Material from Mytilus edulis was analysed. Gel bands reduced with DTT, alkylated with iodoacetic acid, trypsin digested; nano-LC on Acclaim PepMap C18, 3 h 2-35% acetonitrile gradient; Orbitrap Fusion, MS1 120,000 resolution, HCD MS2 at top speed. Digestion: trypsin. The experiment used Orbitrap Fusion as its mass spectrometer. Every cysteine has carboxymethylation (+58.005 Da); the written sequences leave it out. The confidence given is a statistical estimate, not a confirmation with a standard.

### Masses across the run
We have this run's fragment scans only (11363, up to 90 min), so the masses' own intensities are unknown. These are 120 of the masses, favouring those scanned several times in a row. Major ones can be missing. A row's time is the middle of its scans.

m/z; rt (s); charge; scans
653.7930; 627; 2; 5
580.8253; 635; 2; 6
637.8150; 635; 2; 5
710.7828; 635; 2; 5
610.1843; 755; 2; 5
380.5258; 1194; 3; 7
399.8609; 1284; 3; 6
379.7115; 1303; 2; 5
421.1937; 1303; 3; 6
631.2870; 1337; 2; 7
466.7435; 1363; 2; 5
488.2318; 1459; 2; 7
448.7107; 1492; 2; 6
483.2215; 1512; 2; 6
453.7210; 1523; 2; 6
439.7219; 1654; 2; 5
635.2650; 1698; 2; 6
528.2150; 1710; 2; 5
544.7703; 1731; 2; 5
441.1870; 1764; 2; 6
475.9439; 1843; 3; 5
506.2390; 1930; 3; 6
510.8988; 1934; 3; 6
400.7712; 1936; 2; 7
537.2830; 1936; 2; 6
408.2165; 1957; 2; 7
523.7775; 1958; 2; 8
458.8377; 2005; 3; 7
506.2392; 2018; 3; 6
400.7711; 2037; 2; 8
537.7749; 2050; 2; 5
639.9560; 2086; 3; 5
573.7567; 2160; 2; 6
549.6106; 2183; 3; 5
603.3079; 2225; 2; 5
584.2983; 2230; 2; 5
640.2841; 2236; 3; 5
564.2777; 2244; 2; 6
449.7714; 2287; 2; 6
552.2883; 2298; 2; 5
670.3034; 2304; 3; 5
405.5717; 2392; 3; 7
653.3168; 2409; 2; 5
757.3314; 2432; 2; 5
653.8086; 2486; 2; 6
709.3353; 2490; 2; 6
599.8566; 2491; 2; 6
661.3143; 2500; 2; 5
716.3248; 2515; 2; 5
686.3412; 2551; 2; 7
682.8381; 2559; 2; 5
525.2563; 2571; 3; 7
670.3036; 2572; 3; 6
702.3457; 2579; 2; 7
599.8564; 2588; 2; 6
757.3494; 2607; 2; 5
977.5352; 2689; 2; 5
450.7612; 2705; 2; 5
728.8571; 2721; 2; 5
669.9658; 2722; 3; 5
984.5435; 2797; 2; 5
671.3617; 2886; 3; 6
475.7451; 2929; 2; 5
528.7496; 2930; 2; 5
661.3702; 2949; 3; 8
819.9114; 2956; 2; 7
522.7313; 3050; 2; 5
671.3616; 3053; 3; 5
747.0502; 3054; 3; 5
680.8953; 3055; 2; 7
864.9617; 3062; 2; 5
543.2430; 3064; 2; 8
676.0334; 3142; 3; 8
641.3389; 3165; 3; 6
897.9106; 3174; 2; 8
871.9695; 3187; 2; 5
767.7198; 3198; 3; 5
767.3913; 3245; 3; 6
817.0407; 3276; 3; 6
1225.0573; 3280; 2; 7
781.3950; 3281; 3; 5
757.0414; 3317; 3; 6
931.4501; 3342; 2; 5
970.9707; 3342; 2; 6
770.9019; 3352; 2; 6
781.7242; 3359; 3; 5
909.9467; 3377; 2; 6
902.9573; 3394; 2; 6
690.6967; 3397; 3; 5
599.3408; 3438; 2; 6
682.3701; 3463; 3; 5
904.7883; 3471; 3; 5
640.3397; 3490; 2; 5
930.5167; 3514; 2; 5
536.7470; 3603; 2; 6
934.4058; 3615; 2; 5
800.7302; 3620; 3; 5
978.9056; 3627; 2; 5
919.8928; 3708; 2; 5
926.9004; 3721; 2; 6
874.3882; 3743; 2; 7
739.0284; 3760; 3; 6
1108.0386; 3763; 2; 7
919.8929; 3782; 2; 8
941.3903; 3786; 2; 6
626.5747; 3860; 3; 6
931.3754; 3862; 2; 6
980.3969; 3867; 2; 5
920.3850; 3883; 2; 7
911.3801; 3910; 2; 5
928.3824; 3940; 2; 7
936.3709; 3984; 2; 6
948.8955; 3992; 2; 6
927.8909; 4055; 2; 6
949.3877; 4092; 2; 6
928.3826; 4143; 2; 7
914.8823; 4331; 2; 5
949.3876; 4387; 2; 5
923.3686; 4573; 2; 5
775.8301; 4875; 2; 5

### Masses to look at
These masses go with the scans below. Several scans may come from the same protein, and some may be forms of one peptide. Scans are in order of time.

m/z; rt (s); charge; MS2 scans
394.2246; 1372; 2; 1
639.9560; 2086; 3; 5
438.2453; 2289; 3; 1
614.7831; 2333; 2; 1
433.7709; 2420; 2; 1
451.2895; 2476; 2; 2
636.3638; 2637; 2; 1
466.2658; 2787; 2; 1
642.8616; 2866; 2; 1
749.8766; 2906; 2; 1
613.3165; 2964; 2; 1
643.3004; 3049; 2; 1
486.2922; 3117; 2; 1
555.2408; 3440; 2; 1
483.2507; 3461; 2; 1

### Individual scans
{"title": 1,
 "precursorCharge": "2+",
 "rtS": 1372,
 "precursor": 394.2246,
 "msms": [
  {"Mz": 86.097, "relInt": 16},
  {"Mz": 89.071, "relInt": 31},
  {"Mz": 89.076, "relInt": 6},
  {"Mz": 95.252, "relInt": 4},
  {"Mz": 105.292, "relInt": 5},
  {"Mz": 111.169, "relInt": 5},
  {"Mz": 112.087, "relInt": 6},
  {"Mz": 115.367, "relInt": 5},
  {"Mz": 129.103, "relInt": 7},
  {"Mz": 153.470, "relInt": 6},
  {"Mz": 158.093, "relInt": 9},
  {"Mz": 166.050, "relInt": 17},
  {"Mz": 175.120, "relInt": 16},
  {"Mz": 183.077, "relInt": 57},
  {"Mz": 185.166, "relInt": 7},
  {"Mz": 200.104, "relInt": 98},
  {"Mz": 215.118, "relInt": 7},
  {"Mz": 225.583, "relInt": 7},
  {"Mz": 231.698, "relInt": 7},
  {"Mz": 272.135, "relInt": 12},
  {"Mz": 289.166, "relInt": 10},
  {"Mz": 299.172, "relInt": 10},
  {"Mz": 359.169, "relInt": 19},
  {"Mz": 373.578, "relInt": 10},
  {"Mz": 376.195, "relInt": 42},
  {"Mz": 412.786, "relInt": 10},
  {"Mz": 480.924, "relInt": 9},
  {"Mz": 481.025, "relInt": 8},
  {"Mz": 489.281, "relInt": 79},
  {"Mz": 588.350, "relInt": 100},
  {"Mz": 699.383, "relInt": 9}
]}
Matched peaks: 175.120 y1; 289.166 y3; 376.195 y4; 489.281 y5; 588.350 y6; 200.104 b2; 299.172 b3; 158.093 y1-NH3; 215.118 y2-NH3; 272.135 y3-NH3; 359.169 y4-NH3; 699.383 y7-NH3; 183.077 b2-NH3; 86.097 imm. L/I; 112.087 imm. R-NH3
Assignment: AQVLSGGR - 0.99

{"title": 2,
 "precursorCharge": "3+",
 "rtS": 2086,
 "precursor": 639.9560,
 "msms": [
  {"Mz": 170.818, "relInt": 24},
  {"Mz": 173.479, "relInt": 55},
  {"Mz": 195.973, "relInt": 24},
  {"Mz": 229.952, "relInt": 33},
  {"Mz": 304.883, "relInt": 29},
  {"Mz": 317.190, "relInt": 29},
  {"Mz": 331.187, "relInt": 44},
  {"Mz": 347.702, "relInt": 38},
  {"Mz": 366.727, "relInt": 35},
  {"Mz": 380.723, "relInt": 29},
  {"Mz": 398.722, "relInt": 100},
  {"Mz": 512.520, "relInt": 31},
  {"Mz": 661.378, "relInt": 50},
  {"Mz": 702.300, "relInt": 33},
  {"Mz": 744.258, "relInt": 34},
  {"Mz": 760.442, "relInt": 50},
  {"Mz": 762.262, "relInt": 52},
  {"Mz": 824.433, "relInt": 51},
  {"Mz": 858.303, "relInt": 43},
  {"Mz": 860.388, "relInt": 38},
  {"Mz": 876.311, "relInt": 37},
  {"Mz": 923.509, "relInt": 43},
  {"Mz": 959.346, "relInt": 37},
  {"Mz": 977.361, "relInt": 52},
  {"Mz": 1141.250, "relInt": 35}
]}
Matched peaks: none made
Assignment: no peptide assigned

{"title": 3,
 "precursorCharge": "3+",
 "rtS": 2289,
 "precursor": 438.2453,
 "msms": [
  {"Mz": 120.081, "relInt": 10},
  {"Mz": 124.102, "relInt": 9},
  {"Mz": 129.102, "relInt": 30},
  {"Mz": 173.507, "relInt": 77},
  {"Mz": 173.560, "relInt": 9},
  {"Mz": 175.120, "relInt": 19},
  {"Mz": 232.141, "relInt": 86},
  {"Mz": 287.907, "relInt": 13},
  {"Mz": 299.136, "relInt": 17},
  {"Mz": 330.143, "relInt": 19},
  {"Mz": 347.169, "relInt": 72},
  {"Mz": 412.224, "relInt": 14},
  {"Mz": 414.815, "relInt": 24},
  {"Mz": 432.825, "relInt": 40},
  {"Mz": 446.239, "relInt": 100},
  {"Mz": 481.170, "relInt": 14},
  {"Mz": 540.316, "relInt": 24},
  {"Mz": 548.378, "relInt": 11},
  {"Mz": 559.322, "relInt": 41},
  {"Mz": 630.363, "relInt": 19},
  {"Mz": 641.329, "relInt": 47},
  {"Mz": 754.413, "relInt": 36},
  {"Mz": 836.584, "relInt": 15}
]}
Matched peaks: 175.120 y1; 232.141 y2; 347.169 y3; 446.239 y4; 559.322 y5; 641.329 b6; 754.413 b7; 330.143 y3-NH3; 299.136 internal-PSN; 412.224 internal-PSNI
Assignment: DVKPSNILVN(deam)GR - 0.99

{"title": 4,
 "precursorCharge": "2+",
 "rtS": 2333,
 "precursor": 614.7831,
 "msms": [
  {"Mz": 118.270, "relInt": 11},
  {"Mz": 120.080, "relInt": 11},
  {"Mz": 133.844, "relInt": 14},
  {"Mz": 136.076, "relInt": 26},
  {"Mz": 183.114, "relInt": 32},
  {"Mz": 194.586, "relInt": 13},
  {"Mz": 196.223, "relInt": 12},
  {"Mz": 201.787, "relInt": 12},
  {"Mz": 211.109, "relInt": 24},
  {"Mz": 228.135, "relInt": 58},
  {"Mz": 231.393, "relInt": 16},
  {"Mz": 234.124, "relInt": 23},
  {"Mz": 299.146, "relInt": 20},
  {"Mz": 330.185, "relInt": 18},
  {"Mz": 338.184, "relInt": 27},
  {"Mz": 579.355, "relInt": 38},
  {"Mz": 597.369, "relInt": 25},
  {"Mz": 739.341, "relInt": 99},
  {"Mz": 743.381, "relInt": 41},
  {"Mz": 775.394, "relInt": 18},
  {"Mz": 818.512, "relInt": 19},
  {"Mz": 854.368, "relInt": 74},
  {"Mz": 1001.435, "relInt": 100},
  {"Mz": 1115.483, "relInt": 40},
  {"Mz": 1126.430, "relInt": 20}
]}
Matched peaks: 338.184 y2; 739.341 y6; 854.368 y7; 1001.435 y8; 1115.483 y9; 228.135 b2; 211.109 b2-NH3; 120.080 imm. F; 136.076 imm. Y
Assignment: LNFDSNAEYR - 0.99

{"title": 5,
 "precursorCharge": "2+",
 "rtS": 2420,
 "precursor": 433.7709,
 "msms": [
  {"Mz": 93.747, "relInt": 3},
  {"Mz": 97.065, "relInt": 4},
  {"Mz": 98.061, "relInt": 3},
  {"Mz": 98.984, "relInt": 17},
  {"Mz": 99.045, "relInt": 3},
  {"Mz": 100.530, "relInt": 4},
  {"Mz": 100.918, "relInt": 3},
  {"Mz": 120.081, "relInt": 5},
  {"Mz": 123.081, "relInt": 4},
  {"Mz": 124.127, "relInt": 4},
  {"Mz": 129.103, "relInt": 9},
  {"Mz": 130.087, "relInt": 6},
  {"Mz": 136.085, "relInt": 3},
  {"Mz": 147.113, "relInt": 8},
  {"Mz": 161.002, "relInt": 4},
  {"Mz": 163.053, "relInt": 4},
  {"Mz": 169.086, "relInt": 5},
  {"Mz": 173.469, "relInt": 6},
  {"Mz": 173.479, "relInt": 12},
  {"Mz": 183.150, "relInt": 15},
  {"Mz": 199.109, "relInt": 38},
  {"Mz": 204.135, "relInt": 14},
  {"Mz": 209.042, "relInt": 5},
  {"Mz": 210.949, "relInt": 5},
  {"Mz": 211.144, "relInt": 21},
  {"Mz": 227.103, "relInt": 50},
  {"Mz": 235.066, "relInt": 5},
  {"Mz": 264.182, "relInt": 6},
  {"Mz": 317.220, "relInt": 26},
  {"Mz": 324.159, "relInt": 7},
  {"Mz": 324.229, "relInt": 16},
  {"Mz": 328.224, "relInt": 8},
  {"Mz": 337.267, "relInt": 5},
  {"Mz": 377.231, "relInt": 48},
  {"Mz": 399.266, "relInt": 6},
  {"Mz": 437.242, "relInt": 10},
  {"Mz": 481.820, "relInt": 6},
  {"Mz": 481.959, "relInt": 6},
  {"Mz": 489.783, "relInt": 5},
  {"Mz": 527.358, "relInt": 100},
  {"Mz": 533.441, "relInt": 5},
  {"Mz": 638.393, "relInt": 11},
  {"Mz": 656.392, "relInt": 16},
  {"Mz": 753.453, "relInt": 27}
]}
Matched peaks: 147.113 y1; 204.135 y2; 317.220 y3; 527.358 y5; 264.182 y5++; 753.453 y7; 377.231 y7++; 211.144 b2; 437.242 b4; 129.103 y1-H2O; 130.087 y1-NH3; 638.393 y6-H2O; 183.150 a2; 199.109 internal-PE-CO; 227.103 internal-PE; 324.159 internal-PEP; 324.229 internal-PIL
Assignment: IPEPILGK - 0.99

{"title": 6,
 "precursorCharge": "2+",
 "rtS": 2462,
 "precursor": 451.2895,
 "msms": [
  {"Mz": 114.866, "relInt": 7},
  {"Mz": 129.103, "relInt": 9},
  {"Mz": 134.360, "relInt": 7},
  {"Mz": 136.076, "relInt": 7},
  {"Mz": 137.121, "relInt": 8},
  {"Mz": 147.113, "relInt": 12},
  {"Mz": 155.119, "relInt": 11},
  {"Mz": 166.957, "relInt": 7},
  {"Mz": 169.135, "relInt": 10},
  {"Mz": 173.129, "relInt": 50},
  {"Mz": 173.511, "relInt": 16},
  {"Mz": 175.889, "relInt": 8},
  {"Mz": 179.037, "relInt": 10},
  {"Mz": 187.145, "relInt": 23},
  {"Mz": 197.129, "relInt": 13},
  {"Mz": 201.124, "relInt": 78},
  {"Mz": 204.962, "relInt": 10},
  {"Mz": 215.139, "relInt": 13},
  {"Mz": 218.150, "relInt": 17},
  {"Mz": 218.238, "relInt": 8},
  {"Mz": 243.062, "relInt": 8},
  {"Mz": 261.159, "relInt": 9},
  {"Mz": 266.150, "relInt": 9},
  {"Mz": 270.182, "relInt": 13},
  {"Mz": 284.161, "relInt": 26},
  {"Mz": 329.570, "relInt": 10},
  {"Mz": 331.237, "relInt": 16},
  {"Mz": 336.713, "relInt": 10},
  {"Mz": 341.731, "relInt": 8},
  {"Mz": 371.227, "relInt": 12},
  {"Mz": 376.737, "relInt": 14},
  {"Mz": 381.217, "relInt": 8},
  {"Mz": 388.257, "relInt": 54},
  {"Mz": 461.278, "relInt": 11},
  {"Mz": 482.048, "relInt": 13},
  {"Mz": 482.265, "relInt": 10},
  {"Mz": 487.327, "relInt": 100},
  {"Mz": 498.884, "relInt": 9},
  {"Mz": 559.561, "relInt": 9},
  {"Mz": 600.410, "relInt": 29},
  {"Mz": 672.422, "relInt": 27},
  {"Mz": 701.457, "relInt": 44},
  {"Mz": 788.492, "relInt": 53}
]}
Matched peaks: 147.113 y1; 218.150 y2; 331.237 y3; 388.257 y4; 487.327 y5; 600.410 y6; 701.457 y7; 788.492 y8; 201.124 b2; 129.103 y1-H2O; 371.227 y4-NH3; 284.161 b3-H2O; 173.129 a2; 187.145 internal-TI-CO; 197.129 internal-TI-H2O; 215.139 internal-TI; 270.182 internal-IVG
Assignment: LSTIVGLAK - 0.99

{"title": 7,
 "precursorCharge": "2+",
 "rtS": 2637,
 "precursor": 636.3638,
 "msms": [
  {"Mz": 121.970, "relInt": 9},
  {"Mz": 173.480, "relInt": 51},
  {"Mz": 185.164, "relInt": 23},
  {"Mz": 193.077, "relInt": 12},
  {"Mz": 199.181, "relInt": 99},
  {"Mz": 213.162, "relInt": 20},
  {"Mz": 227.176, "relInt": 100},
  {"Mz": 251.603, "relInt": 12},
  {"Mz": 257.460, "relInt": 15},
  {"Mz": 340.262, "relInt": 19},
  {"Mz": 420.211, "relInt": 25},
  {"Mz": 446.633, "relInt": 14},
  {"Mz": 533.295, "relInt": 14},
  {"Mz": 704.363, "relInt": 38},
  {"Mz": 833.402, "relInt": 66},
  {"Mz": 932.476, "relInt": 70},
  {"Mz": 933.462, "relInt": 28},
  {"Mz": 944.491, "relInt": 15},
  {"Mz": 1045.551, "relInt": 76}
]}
Matched peaks: 420.211 y4; 533.295 y5; 704.363 y7; 833.402 y8; 932.476 y9; 1045.551 y10; 227.176 b2; 340.262 b3; 199.181 a2; 185.164 internal-IV-CO; 213.162 internal-IV
Assignment: IIIVEGNIGTDK - 0.99

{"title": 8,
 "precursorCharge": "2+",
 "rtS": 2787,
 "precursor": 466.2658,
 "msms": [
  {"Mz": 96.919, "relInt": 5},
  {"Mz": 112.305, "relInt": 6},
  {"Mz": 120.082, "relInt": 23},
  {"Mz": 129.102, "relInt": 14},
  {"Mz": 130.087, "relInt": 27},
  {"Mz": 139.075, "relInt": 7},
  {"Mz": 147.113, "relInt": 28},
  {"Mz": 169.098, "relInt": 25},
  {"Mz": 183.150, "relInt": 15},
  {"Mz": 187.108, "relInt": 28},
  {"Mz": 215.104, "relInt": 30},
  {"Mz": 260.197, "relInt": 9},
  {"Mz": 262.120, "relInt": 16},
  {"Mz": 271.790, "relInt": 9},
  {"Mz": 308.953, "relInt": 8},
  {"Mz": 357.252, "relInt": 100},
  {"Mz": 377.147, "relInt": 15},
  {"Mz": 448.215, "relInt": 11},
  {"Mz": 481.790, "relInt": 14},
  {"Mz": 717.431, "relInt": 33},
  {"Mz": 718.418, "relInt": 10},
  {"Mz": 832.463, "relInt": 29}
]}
Matched peaks: 147.113 y1; 260.197 y2; 357.252 y3; 717.431 y6; 832.463 y7; 215.104 b2; 129.102 y1-H2O; 130.087 y1-NH3; 187.108 a2; 262.120 internal-FN; 377.147 internal-DFN; 120.082 imm. F
Assignment: VDFNVPLK - 0.85

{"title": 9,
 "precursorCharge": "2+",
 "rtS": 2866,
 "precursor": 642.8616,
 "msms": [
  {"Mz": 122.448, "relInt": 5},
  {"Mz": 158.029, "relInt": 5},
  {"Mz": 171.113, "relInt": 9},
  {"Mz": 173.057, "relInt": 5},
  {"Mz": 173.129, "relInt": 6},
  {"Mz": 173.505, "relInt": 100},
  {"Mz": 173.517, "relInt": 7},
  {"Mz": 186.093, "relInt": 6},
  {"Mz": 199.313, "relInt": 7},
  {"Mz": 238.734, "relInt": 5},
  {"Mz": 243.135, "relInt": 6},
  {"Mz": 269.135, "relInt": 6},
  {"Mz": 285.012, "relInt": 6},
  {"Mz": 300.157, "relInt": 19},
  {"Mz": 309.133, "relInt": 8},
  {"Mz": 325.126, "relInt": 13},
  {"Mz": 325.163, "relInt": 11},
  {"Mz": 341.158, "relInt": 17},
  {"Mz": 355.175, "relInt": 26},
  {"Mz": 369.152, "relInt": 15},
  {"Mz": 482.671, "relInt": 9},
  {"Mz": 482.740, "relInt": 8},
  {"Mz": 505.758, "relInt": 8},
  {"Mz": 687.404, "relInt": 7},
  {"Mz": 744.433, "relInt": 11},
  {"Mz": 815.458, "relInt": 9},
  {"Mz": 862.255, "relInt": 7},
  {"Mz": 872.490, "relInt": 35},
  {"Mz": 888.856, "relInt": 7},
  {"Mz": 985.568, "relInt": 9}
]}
Matched peaks: 687.404 y7; 744.433 y8; 815.458 y9; 872.490 y10; 985.568 y11; 171.113 b2; 300.157 b3
Assignment: LGELGAGN(deam)GGVVLK - 0.80

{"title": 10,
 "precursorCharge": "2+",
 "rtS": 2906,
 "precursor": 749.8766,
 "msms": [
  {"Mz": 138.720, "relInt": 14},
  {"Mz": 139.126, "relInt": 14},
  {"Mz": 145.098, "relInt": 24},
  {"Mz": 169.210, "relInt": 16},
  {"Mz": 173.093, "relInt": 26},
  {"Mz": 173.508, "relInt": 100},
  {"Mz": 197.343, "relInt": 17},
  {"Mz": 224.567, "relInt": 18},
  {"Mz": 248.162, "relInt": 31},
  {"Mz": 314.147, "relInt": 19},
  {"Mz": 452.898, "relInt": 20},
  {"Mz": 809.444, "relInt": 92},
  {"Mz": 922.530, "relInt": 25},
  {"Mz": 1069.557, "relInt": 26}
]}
Matched peaks: 248.162 y2; 809.444 y7; 922.530 y8; 1069.557 y9; 173.093 b2; 145.098 a2
Assignment: TAEQM(ox)LGYDLITK - 0.90

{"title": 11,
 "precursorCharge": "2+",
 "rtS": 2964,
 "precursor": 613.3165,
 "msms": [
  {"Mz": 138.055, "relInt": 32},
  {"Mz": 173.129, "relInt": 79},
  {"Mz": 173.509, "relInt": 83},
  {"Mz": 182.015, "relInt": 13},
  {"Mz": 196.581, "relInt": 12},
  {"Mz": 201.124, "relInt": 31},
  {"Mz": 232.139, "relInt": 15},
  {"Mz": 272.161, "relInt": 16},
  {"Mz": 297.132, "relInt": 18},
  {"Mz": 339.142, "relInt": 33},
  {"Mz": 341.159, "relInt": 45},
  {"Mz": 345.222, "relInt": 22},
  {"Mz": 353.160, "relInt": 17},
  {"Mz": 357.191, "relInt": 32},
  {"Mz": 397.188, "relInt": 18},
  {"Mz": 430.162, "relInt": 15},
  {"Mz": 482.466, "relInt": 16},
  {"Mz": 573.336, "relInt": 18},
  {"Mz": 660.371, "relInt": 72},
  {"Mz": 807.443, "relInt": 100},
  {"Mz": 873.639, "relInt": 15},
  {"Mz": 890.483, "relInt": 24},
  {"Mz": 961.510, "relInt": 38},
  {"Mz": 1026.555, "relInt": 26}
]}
Matched peaks: 232.139 y2; 345.222 y3; 573.336 y5; 660.371 y6; 807.443 y7; 201.124 b2; 272.161 b3; 961.510 y9-CH4SO; 173.129 a2
Assignment: SIAM(ox)FSEVIGR - 0.99

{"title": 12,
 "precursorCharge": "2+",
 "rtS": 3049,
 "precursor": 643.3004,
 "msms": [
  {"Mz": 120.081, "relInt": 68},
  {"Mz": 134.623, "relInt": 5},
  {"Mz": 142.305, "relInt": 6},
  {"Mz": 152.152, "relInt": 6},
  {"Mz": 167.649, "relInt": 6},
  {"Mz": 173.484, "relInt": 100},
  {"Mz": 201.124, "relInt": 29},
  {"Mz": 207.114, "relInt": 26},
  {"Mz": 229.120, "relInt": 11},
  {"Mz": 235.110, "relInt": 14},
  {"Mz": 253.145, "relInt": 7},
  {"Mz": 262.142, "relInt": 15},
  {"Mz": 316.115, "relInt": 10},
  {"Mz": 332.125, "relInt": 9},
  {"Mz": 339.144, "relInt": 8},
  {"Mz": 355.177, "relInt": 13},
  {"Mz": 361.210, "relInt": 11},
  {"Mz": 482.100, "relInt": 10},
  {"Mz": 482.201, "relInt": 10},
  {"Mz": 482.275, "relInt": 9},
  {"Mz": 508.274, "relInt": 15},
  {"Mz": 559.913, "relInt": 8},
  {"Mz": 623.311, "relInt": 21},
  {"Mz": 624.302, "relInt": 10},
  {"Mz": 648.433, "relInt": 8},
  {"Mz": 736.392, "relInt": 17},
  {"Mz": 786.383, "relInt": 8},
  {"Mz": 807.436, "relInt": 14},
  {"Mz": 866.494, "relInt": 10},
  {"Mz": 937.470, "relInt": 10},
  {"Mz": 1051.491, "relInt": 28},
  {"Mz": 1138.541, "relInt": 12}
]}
Matched peaks: 262.142 y2; 361.210 y3; 508.274 y4; 623.311 y5; 736.392 y6; 807.436 y7; 1051.491 y9; 1138.541 y10; 235.110 b2; 332.125 b3-H2O; 207.114 a2; 201.124 internal-ID-CO; 229.120 internal-ID; 316.115 internal-DEA; 120.081 imm. F
Assignment: FSDEAIDFVDK - 0.99

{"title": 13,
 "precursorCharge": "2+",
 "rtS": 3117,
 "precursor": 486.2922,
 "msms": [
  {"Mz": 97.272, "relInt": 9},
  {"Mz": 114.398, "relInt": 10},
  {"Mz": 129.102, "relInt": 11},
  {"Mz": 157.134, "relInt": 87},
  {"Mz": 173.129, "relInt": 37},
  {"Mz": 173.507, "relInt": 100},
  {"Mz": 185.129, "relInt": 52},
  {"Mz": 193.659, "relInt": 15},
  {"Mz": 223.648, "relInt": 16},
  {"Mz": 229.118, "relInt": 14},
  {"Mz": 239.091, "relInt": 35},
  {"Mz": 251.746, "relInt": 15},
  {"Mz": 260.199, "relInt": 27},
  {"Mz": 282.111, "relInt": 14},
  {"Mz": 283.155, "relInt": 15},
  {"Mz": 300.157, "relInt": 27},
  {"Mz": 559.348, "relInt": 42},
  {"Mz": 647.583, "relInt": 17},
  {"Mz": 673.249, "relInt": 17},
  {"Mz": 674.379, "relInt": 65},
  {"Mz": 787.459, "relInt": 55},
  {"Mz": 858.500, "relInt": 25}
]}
Matched peaks: 260.199 y2; 559.348 y5; 674.379 y6; 787.459 y7; 858.500 y8; 185.129 b2; 129.102 y1-H2O; 157.134 a2; 229.118 internal-ID; 300.157 internal-AID
Assignment: LAIDALDLK - 0.99

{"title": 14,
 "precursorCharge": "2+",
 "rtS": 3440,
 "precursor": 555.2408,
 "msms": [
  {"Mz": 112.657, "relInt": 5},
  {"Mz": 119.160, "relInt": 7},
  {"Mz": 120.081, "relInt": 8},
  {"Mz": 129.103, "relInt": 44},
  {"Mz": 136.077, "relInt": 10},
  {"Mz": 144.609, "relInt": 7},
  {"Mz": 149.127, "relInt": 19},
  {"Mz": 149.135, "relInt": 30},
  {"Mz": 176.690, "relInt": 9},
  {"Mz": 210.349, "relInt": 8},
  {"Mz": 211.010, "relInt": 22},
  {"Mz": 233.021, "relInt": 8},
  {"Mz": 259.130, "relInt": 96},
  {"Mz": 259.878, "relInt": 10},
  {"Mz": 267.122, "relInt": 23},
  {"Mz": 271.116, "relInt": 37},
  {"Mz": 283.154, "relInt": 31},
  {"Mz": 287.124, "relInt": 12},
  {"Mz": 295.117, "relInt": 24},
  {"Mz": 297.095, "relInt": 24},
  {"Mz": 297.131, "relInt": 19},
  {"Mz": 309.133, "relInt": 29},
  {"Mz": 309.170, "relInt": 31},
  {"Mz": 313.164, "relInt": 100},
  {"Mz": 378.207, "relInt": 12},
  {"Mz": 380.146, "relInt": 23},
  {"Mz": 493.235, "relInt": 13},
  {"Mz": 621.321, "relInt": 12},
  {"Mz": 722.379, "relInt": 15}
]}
Matched peaks: none made
Assignment: no reliable match

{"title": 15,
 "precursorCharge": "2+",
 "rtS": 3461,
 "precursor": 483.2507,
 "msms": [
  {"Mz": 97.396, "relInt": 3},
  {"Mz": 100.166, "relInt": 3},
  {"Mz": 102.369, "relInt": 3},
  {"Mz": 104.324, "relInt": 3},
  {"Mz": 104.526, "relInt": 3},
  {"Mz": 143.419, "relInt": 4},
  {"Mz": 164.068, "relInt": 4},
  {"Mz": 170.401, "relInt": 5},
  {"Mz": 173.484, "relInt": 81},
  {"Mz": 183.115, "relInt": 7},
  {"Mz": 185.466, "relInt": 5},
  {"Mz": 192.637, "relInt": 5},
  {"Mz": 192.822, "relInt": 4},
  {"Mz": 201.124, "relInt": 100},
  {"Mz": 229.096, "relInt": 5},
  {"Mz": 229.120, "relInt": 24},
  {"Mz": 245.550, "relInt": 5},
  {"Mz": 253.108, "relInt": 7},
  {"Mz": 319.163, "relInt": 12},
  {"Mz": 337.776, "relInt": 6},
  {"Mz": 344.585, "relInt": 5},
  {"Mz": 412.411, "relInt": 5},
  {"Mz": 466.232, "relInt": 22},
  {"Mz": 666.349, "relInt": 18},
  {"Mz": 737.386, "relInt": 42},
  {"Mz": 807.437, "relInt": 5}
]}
Matched peaks: 319.163 y3; 466.232 y4; 666.349 y6; 737.386 y7; 229.120 b2; 201.124 a2
Assignment: DLASIFGDK - 0.98

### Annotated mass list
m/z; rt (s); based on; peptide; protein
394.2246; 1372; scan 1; AQVLSGGR; LSC2 (A0A8S3T1M2)
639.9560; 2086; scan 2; unknown; -
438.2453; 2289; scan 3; DVKPSNILVN(deam)GR; mitogen-activated protein kinase kinase (A0A8S3VCR2)
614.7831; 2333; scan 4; LNFDSNAEYR; LSC2 (A0A8S3T1M2)
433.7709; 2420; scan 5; IPEPILGK; mitogen-activated protein kinase kinase (A0A8S3VCR2)
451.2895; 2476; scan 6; LSTIVGLAK; LSC2 (A0A8S3T1M2)
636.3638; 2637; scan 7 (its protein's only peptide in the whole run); IIIVEGNIGTDK; NDUFA10 (A0A8S3PP27) (rests on one peptide)
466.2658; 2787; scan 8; VDFNVPLK; Phosphoglycerate kinase (A0A8S3TUX8)
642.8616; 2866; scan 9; LGELGAGN(deam)GGVVLK (uncertain); mitogen-activated protein kinase kinase (A0A8S3VCR2), if the peptide is right
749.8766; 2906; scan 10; TAEQM(ox)LGYDLITK; LSC2 (A0A8S3T1M2)
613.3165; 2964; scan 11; SIAM(ox)FSEVIGR; Phosphoglycerate kinase (A0A8S3TUX8)
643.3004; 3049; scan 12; FSDEAIDFVDK; mitogen-activated protein kinase kinase (A0A8S3VCR2)
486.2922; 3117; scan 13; LAIDALDLK; Phosphoglycerate kinase (A0A8S3TUX8)
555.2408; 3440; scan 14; unknown; -
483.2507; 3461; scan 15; DLASIFGDK; mitogen-activated protein kinase kinase (A0A8S3VCR2)

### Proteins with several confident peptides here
- Scans 1, 4, 6 and 10: 4 peptides of LSC2 (MEDL_37674, A0A8S3T1M2). These scans cover residues 89-96, 121-133, 270-279 and 402-410 of its 422 residues.
- Scans 3, 5, 12 and 15: 4 peptides of mitogen-activated protein kinase kinase (MEDL_66956, A0A8S3VCR2). These scans cover residues 180-187, 209-220, 289-297 and 356-366 of its 435 residues. Scan 9 may belong here too.
- Scans 8, 11 and 13: 3 peptides of Phosphoglycerate kinase (MEDL_47863, A0A8S3TUX8). These scans cover residues 6-14, 22-29 and 318-328 of its 404 residues.